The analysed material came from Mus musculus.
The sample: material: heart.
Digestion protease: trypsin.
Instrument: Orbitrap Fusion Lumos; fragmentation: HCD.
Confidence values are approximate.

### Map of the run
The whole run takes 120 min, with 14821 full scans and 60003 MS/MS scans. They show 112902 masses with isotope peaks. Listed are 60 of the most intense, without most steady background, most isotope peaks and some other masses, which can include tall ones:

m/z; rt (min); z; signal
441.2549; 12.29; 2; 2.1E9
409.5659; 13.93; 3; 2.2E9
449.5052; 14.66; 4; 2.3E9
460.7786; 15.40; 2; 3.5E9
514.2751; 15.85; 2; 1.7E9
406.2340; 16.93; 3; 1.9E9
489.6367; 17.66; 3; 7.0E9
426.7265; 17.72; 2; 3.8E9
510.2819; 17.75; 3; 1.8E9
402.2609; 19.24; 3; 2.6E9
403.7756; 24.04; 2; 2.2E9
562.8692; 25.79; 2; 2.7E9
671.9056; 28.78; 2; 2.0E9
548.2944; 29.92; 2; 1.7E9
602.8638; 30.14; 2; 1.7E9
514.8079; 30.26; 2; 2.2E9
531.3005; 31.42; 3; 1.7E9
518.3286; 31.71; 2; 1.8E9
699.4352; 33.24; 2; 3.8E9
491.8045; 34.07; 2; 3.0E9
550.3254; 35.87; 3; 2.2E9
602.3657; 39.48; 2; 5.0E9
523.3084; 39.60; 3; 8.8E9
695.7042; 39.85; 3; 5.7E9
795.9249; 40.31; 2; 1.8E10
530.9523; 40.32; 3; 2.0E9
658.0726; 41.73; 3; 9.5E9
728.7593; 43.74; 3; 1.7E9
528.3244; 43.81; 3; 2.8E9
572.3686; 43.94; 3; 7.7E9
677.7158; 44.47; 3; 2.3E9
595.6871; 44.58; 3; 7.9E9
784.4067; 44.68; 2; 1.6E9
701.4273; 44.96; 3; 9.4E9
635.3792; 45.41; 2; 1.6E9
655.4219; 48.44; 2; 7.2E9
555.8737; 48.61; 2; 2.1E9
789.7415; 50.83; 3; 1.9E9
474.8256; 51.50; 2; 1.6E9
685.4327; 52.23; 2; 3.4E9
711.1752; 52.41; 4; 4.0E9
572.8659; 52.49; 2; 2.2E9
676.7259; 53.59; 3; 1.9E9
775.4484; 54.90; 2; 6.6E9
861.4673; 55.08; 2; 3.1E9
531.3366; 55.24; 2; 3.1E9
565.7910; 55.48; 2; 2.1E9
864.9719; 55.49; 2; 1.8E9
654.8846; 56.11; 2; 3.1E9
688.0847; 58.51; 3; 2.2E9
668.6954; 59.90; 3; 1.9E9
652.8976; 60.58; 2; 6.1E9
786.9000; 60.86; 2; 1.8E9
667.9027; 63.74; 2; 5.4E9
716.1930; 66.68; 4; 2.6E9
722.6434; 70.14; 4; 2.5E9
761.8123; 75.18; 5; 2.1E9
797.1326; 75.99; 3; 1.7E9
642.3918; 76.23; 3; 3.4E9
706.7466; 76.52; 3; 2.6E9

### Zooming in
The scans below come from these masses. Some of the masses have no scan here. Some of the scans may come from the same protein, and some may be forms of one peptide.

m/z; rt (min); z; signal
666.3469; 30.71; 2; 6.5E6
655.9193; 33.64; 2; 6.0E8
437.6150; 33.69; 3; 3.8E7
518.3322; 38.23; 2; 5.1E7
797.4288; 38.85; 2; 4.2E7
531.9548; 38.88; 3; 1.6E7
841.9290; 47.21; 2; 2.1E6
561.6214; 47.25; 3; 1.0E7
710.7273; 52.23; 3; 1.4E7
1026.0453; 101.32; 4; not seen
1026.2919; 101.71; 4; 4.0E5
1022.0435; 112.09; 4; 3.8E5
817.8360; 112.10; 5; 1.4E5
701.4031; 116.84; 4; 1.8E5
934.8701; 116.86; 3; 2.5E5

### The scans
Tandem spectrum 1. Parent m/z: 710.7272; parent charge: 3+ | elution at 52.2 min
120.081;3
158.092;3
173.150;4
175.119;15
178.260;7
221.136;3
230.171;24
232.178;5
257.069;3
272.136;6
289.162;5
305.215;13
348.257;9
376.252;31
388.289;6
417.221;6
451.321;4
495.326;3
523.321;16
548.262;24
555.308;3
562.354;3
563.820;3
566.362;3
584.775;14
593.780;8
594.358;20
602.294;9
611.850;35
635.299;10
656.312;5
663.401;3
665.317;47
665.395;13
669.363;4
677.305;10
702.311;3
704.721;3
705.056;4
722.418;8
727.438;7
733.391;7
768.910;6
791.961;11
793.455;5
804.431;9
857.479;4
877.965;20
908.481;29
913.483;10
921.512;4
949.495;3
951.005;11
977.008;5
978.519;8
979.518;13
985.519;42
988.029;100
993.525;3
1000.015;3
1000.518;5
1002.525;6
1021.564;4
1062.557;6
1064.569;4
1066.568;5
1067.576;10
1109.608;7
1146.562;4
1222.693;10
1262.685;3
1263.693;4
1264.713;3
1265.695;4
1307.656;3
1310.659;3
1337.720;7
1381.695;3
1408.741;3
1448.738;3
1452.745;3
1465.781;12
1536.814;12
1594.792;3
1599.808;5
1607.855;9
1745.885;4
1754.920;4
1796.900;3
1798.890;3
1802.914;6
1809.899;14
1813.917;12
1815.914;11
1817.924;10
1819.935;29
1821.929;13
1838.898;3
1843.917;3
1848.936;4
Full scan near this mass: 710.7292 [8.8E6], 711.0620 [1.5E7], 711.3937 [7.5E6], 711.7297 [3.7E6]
Possible identities:
- (+304.21)-AFAAGADIK(+304.21)EMQNR, secure, 99%
From: Enoyl-CoA hydratase, mitochondrial (Echs1, Q8BH95)
Annotation: y(7)(2+) (611.850), b(1) (376.252), b(7) (908.481), y(4) (548.262), b(3) (594.358), y(13)(2+) (877.965), b(2) (523.321), y(1) (175.119), whole tag (305.215), b(4) (665.395), y(10) (1465.781), y(11) (1536.814), b(10)(2+) (791.961), y(5) (677.305), y(7) (1222.693), y(12) (1607.855), y(12)(2+) (804.431), a(1) (348.257), b(5) (722.418), y(8) (1337.720), b(9)(2+) (727.438), y(6) (1109.608), y(10)(2+) (733.391), y(11)(2+) (768.910), y(2)-17 (272.136), y(3) (417.221), b(6) (793.455), y(2) (289.162), y(13) (1754.920), b(8) (1021.564), y(8)(2+) (669.363), p-17(3+) (705.056), b(11)(2+) (857.479), b(12)(2+) (921.512), y(6)(2+) (555.308), a(2) (495.326), Imm-F (120.081), K(+304.21)E internal (562.354), p-18(3+) (704.721), y(1)-17 (158.092), a(3) (566.362)

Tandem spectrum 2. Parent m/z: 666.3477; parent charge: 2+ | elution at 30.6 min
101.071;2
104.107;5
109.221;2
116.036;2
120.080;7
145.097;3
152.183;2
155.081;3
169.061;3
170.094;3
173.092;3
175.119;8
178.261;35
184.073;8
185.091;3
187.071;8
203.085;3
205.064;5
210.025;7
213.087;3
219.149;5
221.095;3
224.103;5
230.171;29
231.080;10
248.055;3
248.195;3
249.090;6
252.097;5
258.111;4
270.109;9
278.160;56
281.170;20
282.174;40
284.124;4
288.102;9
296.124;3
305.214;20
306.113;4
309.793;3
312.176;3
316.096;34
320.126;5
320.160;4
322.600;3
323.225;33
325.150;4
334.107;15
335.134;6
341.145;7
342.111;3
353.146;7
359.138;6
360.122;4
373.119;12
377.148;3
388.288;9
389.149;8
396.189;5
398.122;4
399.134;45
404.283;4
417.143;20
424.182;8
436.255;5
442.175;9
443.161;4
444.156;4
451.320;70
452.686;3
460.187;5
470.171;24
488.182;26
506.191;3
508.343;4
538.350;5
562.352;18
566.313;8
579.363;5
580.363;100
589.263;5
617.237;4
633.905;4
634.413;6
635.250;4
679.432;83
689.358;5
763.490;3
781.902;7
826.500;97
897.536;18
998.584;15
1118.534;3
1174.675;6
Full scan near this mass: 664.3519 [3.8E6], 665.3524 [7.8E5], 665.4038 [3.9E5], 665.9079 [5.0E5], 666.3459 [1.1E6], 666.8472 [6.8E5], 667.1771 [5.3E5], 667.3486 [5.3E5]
Possible identities:
- EGM(+15.99)TAFVEK(+304.21), secure, 99%
From: Enoyl-CoA hydratase, mitochondrial (Echs1, Q8BH95)
Annotation: y(2) (580.363), y(4) (826.500), y(3) (679.432), y(1) (451.320), b(3)-18 (316.096), b(5)-18 (488.182), b(4)-18 (417.143), whole tag (305.214), y(5) (897.536), y(2)-18 (562.352), b(3) (334.107), y(6) (998.584), M(+15.99)T-18 internal (231.080), b(3)-64 (270.109), b(2) (187.071), Imm-F (120.080), M(+15.99)T internal (249.090), GM(+15.99) internal (205.064), b(6)-64 (589.263), M(+15.99)TA internal (320.126), a(3) (306.113), TAF internal (320.160), b(6)-18 (635.250), GM(+15.99)TA internal (377.148), b(5) (506.191), b(2)-18 (169.061), TA internal (173.092), TA-28 internal (145.097), M(+15.99)T-28 internal (221.095), TA-18 internal (155.081)

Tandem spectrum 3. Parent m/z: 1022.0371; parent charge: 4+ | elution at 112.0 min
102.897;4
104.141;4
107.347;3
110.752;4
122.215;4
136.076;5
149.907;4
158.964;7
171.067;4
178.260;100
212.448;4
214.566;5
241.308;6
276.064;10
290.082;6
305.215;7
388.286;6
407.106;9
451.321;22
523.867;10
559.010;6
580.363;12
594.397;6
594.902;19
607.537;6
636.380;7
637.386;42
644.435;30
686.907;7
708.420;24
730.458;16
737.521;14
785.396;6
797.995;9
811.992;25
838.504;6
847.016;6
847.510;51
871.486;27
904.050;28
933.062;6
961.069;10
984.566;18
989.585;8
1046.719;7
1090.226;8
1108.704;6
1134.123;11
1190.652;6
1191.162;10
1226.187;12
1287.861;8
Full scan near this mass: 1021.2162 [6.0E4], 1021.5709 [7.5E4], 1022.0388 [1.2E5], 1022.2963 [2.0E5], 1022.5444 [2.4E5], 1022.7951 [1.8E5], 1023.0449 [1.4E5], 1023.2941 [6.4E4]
Possible identities:
- (+304.21)-K(+304.21)PVIAAVN(+0.98)GYALGGGC(+57.02)ELAMMC(+57.02)DIIYAGEK(+304.21), probable, 95%
From: Enoyl-CoA hydratase, mitochondrial (Echs1, Q8BH95)
Annotation: b(11)(2+) (847.510), y(3) (637.386), b(7)(2+) (644.435), b(12)(2+) (904.050), y(5) (871.486), b(10)(2+) (811.992), y(4) (708.420), y(1) (451.321), b(6)(2+) (594.902), y(6) (984.566), b(9)(2+) (730.458), b(1) (737.521), y(2) (580.363), b(19)(2+) (1226.187), b(17)(2+) (1134.123), b(14)(2+) (961.069), b(18)(2+) iso1 (1191.162), C(+57.02)D internal (276.064), b(4)(2+) (523.867), MC(+57.02)D internal (407.106), b(15)(2+) (989.585), b(7) (1287.861), whole tag (305.215), b(4) (1046.719), b(11)-18(2+) (838.504), b(18)(2+) (1190.652), C(+57.02)E internal (290.082), Imm-Y (136.076)

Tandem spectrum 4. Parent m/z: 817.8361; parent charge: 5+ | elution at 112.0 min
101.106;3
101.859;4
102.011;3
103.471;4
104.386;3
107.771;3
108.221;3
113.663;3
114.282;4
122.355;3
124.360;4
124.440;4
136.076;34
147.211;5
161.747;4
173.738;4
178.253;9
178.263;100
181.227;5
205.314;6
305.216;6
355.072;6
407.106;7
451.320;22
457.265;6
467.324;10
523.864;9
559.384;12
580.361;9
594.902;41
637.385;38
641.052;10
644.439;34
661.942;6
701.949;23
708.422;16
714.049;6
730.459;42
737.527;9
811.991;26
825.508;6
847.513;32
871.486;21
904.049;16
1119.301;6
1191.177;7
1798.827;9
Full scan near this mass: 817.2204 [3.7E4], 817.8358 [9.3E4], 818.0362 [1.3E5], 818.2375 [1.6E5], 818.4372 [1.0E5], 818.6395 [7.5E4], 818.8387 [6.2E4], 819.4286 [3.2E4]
Same neutral mass as scan 3, in a different charge state and at about the same time. The peaks in common include that scan's b(10)(2+), b(11)(2+), b(12)(2+), y(1), y(2), y(3), y(4) and y(5).
Possible identities:
- (+304.21)-K(+304.21)PVIAAVN(+0.98)GYALGGGC(+57.02)ELAMMC(+57.02)DIIYAGEK(+304.21), secure, 98%
From: Enoyl-CoA hydratase, mitochondrial (Echs1, Q8BH95)
Annotation: b(9)(2+) (730.459), b(6)(2+) (594.902), y(3) (637.385), Imm-Y (136.076), b(7)(2+) (644.439), b(11)(2+) (847.513), b(10)(2+) (811.991), b(8)(2+) (701.949), y(1) (451.320), y(5) (871.486), y(4) (708.422), b(12)(2+) (904.049), b(5)(2+) (559.384), b(3)(2+) (467.324), y(2) (580.361), b(4)(2+) (523.864), MC(+57.02)D internal (407.106), whole tag (305.216)

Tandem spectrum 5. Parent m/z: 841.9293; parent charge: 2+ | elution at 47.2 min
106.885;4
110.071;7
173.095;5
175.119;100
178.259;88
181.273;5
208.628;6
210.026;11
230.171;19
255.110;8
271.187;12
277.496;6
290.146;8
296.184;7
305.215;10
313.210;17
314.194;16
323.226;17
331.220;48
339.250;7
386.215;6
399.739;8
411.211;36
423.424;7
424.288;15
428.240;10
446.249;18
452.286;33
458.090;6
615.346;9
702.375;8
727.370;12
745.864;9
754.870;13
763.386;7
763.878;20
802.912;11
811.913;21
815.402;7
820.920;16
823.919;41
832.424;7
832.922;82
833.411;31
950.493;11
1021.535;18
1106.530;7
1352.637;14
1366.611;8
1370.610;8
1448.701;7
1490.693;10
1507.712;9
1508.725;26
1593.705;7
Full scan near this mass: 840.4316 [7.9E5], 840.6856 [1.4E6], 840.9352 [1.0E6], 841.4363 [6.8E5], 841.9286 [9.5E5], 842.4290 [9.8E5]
Possible identities:
- (+304.21)-FYSTFATDDRR, secure, 99%
From: Enoyl-CoA hydratase, mitochondrial (Echs1, Q8BH95)
Annotation: y(1) (175.119), p-18(2+) (832.922), y(2) (331.220), b(1) (452.286), p-17(2+) (833.411), b(10) (1508.725), y(3) (446.249), b(6) (1021.535), y(2)-18 (313.210), y(2)-17 (314.194), a(1) (424.288), b(9) (1352.637), b(10)(2+) (754.870), b(5) (950.493), whole tag (305.215), y(3)-18 (428.240), b(2) (615.346), b(10)-18(2+) (745.864), b(3) (702.375)

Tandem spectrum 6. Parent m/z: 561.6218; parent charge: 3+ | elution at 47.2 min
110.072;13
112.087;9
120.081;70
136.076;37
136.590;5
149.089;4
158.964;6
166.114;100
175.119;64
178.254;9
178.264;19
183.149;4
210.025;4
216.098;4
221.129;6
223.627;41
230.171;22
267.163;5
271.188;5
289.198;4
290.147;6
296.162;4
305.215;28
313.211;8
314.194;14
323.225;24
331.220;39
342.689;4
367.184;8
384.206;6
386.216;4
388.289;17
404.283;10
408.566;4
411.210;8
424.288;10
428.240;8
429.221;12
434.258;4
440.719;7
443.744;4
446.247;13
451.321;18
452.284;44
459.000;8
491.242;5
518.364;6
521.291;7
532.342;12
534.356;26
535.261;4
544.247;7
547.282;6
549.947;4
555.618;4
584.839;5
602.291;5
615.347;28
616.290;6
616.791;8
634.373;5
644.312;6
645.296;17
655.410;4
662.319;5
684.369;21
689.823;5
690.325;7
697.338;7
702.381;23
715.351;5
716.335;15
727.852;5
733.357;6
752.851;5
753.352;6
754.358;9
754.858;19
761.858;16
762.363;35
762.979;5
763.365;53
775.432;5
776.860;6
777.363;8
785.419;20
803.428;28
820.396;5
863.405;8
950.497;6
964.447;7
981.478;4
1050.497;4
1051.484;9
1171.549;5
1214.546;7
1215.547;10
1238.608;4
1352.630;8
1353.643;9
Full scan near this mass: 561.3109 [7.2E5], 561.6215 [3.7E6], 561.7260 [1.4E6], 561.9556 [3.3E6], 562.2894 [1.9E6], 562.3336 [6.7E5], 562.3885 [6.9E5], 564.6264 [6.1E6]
Same neutral mass as scan 5, in a different charge state and at about the same time. The peaks in common include scan 5's b(1), b(2), b(3), b(5), b(9), y(1), y(2) and y(3).
Possible identities:
- (+304.21)-FYSTFATDDRR, secure, 99%
From: Enoyl-CoA hydratase, mitochondrial (Echs1, Q8BH95)
Annotation: y(2)(2+) (166.114), Imm-F (120.081), y(1) (175.119), b(1) (452.284), y(3)(2+) (223.627), y(2) (331.220), Imm-Y (136.076), b(2) (615.347), b(4) (803.428), whole tag (305.215), b(3) (702.381), b(3)-18 (684.369), b(4)-18 (785.419), y(5)-17 (645.296), y(6)-17 (716.335), y(2)-17 (314.194), y(3) (446.247), y(3)-17 (429.221), a(1) (424.288), y(10)-17 iso1 (1215.547), y(9)-17 (1051.484), Imm-R-17 (112.087), b(9) iso1 (1353.643), b(9) (1352.630), y(7)-17 (863.405), y(2)-18 (313.211), y(10)(2+) iso1 (616.791), y(3)-18 (428.240), y(6)(2+) (367.184), y(4)-17 (544.247), y(10)-17 (1214.546), y(8)-17 (964.447), y(7)(2+) (440.719), y(5)-18 (644.312), y(10)(2+) (616.290), y(6) (733.357), b(5) (950.497), y(5) (662.319), y(8)(2+) (491.242), y(6)-18 (715.351), a(4) (775.432), p-18(3+) (555.618), y(8) (981.478), y(9)-18 (1050.497)

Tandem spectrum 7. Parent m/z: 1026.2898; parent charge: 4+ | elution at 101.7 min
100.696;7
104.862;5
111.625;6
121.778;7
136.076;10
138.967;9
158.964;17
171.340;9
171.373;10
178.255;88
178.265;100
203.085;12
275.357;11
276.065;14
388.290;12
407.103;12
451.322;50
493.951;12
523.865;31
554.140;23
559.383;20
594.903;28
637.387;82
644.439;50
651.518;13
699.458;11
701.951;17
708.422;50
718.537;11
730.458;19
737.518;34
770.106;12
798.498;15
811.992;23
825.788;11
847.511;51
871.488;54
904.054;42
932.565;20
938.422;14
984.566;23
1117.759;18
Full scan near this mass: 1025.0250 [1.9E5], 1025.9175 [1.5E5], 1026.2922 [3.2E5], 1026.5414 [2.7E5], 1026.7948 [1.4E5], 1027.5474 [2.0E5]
Possible identities:
- (+304.21)-K(+304.21)PVIAAVN(+0.98)GYALGGGC(+57.02)ELAM(+15.99)MC(+57.02)DIIYAGEK(+304.21) at M+1, probable, 90%
From: Enoyl-CoA hydratase, mitochondrial (Echs1, Q8BH95)
Annotation: y(3) (637.387), y(5) (871.488), b(11)(2+) (847.511), y(4) (708.422), b(7)(2+) (644.439), y(1) (451.322), b(12)(2+) (904.054), b(1) (737.518), b(4)(2+) (523.865), b(6)(2+) (594.903), y(6) (984.566), b(10)(2+) (811.992), M(+15.99)MC(+57.02)D internal (554.140), b(5)(2+) (559.383), b(13)(2+) (932.565), b(9)(2+) (730.458), b(5) (1117.759), b(8)(2+) (701.951), C(+57.02)D internal (276.065), MC(+57.02)D internal (407.103), Imm-Y (136.076)

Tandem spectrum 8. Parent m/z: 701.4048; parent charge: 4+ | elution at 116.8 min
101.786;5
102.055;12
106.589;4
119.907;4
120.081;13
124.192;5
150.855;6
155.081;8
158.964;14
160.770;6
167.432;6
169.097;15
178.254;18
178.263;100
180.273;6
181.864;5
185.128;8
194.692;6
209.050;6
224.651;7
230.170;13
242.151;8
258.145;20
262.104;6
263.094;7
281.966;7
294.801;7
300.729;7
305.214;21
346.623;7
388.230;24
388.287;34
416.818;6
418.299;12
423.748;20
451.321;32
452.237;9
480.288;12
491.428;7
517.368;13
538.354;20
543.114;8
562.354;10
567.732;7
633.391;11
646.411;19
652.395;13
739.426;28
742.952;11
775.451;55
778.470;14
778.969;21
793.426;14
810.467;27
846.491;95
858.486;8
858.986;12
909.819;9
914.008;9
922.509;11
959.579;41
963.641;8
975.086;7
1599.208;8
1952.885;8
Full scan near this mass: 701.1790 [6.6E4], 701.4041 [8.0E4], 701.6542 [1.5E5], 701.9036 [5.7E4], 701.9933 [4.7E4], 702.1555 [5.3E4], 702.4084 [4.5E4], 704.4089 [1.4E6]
Possible identities:
- (+304.21)-LVEEAIQC(+57.02)AEK(+304.21)IASNSK(+304.21), secure, 99%
From: Enoyl-CoA hydratase, mitochondrial (Echs1, Q8BH95)
Annotation: b(5) (846.491), b(4) (775.451), b(6) (959.579), y(1) (451.321), y(4) (739.426), y(5) (810.467), whole tag (305.214), y(9)(2+) iso1 (778.969), y(2) (538.354), b(3) (646.411), y(9)(2+) (778.470), C(+57.02)AEK(+304.21) internal (793.426), b(2) (517.368), y(3) (652.395), Imm-E (102.055), b(1) (418.299), y(10)(2+) iso1 (858.986), AEK(+304.21) internal (633.391), y(11)(2+) (922.509), y(8)(2+) (742.952), EK(+304.21) internal (562.354), y(11)-17(2+) (914.008), AI internal (185.128), y(10)(2+) (858.486), IQ internal (242.151)

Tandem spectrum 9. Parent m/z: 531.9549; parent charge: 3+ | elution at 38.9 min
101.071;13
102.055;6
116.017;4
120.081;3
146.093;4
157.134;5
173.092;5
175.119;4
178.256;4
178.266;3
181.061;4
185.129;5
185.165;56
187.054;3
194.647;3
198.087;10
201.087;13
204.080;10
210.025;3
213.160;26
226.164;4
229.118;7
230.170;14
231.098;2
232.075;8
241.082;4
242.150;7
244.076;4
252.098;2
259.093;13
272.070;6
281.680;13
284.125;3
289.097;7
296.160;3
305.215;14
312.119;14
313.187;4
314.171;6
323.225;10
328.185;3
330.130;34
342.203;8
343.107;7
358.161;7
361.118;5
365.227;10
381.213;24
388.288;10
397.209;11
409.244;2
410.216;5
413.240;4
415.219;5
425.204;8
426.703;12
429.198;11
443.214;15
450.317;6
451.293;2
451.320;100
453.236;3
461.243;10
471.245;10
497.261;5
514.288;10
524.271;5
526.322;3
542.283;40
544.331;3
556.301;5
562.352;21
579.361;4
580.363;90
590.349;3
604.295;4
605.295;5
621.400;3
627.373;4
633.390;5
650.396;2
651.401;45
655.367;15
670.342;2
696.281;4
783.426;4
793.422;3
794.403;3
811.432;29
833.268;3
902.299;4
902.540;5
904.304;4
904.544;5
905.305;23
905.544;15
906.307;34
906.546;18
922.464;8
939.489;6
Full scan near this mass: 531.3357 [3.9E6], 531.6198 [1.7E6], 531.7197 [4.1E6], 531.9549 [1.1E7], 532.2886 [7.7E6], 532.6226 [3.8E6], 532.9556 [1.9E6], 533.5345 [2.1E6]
Possible identities:
- LVEEAIQC(+57.02)AEK(+304.21), secure, 99%
From: Enoyl-CoA hydratase, mitochondrial (Echs1, Q8BH95)
Annotation: y(1) (451.320), y(2) (580.363), a(2) (185.165), y(3) (651.401), b(5) (542.283), EEA internal (330.130), y(4) (811.432), b(2) (213.160), y(2)-18 (562.352), b(6) (655.367), EEAI internal (443.214), whole tag (305.215), EEA-18 internal (312.119), y(2)-18(2+) (281.680), EE internal (259.093), Imm-Q (101.071), EA internal (201.087), VEEA internal (429.198), a(5) (514.288), y(5)-18(2+) (461.243), C(+57.02)A-28 internal (204.080), b(4) (471.245), b(3) (342.203), y(5)-17 (922.464), C(+57.02)A internal (232.075), IQ internal (242.150), QC(+57.02) internal (289.097), VE internal (229.118), C(+57.02)AE-18 internal (343.107), VEE internal (358.161), Imm-E (102.055), y(5) (939.489), EAI internal (314.171), b(5)-18 (524.271), AI-28 internal (157.134), AI internal (185.129), C(+57.02)AE internal (361.118), EA-28 internal (173.092), y(3)-18 (633.390), AIQ internal (313.187), b(7) (783.426), a(6) (627.373), EE-18 internal (241.082), y(1)(2+) (226.164), EAI-18 internal (296.160), y(4)-18 (793.422), y(4)-17 (794.403), b(4)-18 (453.236), EE-28 internal (231.098)

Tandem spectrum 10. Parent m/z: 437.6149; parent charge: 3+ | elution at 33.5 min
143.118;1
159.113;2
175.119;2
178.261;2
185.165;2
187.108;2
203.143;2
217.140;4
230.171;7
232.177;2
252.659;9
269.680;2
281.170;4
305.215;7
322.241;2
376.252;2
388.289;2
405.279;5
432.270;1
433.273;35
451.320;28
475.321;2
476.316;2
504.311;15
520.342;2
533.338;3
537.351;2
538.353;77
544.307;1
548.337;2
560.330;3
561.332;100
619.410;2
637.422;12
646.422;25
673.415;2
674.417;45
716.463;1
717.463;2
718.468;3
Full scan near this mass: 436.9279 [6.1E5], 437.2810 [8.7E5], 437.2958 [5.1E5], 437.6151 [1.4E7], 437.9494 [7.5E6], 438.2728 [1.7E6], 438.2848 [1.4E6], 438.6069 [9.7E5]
Possible identities:
- (+304.21)-QAGLVSK(+304.21), secure, 99%
From: Enoyl-CoA hydratase, mitochondrial (Echs1, Q8BH95)
Annotation: b(3) (561.332), y(2) (538.353), b(4) (674.417), b(1) (433.273), y(1) (451.320), a(4) (646.422), b(2) (504.311), y(3) (637.422), whole tag (305.215), a(1) (405.279), a(3) (533.338), VS internal (187.108), VS-28 internal (159.113), a(2) (476.316), y(2)-18 (520.342), y(2)(2+) (269.680), y(3)-18 (619.410), b(3)-17 (544.307)

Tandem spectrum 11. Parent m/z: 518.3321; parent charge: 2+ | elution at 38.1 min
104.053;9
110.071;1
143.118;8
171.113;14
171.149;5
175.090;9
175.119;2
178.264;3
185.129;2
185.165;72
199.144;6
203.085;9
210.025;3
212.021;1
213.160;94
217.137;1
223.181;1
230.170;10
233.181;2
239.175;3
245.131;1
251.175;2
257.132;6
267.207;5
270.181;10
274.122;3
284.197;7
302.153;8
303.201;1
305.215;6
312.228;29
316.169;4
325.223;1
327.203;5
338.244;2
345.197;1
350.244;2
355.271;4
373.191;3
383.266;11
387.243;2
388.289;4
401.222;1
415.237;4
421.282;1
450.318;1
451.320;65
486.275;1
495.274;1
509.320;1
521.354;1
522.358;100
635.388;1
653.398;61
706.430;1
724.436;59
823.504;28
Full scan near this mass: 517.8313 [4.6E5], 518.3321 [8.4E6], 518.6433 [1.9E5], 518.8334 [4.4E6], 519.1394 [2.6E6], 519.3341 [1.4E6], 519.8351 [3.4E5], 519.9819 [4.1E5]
Possible identities:
- IVVAMAK(+304.21), secure, 98%
From: Enoyl-CoA hydratase, mitochondrial (Echs1, Q8BH95)
Annotation: y(2) (522.358), b(2) (213.160), a(2) (185.165), y(1) (451.320), y(3) (653.398), y(4) (724.436), b(3) (312.228), y(5) (823.504), VA internal (171.113), b(4) (383.266), VVA internal (270.181), AM internal (203.085), AM-28 internal (175.090), Imm-M (104.053), VAM internal (302.153), VA-28 internal (143.118), VV internal (199.144), whole tag (305.215), VV-28 internal (171.149), a(4) (355.271), VAMA internal (373.191), AMA internal (274.122), VVAM internal (401.222), y(4)-18 (706.430), y(3)-18 (635.388)

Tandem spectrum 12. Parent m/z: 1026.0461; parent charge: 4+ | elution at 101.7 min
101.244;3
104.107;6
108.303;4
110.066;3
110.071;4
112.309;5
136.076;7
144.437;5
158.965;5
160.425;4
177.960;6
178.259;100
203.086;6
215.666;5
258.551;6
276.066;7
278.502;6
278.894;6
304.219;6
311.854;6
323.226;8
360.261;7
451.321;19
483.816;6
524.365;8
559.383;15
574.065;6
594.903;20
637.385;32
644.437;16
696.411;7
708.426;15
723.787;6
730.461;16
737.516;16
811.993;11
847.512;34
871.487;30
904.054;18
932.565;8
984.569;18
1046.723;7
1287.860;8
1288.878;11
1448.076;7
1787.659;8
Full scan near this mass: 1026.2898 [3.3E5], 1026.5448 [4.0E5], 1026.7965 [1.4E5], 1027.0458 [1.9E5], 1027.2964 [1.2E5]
Possible identities:
- (+304.21)-K(+304.21)PVIAAVN(+0.98)GYALGGGC(+57.02)ELAMM(+15.99)C(+57.02)DIIYAGEK(+304.21), uncertain, 50%
- (+304.21)-K(+304.21)PVIAAVN(+0.98)GYALGGGC(+57.02)ELAM(+15.99)MC(+57.02)DIIYAGEK(+304.21), uncertain, 45%
Same sequence; the site is what is uncertain.
From: Enoyl-CoA hydratase, mitochondrial (Echs1, Q8BH95)
Annotation, taking the likeliest candidate: b(11)(2+) (847.512), y(3) (637.385), y(5) (871.487), b(6)(2+) (594.903), y(1) (451.321), y(6) (984.569), b(12)(2+) (904.054), b(7)(2+) (644.437), b(9)(2+) (730.461), b(1) (737.516), y(4) (708.426), b(5)(2+) (559.383), b(10)(2+) (811.993), b(13)(2+) (932.565), b(7) (1287.860), Imm-Y (136.076), b(4) (1046.723), C(+57.02)D internal (276.066), AM internal (203.086)

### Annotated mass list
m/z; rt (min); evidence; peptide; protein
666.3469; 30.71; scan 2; EGM(+15.99)TAFVEK(+304.21); Echs1
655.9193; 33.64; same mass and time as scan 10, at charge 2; (+304.21)-QAGLVSK(+304.21); Echs1
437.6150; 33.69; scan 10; (+304.21)-QAGLVSK(+304.21); Echs1
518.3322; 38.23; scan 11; IVVAMAK(+304.21); Echs1
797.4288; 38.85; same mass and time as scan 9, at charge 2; LVEEAIQC(+57.02)AEK(+304.21); Echs1
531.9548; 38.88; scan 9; LVEEAIQC(+57.02)AEK(+304.21); Echs1
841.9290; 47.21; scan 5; (+304.21)-FYSTFATDDRR; Echs1
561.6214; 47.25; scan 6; (+304.21)-FYSTFATDDRR; Echs1
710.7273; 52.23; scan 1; (+304.21)-AFAAGADIK(+304.21)EMQNR; Echs1
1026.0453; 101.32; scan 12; (+304.21)-K(+304.21)PVIAAVN(+0.98)GYALGGGC(+57.02)ELAMM(+15.99)C(+57.02)DIIYAGEK(+304.21) (site uncertain); Echs1
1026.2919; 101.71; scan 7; (+304.21)-K(+304.21)PVIAAVN(+0.98)GYALGGGC(+57.02)ELAM(+15.99)MC(+57.02)DIIYAGEK(+304.21) at M+1; Echs1
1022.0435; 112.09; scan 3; (+304.21)-K(+304.21)PVIAAVN(+0.98)GYALGGGC(+57.02)ELAMMC(+57.02)DIIYAGEK(+304.21); Echs1
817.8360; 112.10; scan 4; (+304.21)-K(+304.21)PVIAAVN(+0.98)GYALGGGC(+57.02)ELAMMC(+57.02)DIIYAGEK(+304.21); Echs1
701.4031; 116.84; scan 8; (+304.21)-LVEEAIQC(+57.02)AEK(+304.21)IASNSK(+304.21); Echs1
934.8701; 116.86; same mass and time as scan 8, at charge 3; (+304.21)-LVEEAIQC(+57.02)AEK(+304.21)IASNSK(+304.21); Echs1

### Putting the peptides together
- Scans 1, 2, 3, 4, 5, 6, 7, 8, 9, 10, 11 and 12: 8 peptides of Enoyl-CoA hydratase, mitochondrial (Echs1, Q8BH95). These scans cover residues 93-106, 128-157, 205-211, 218-241 and 263-282 of its 290 residues.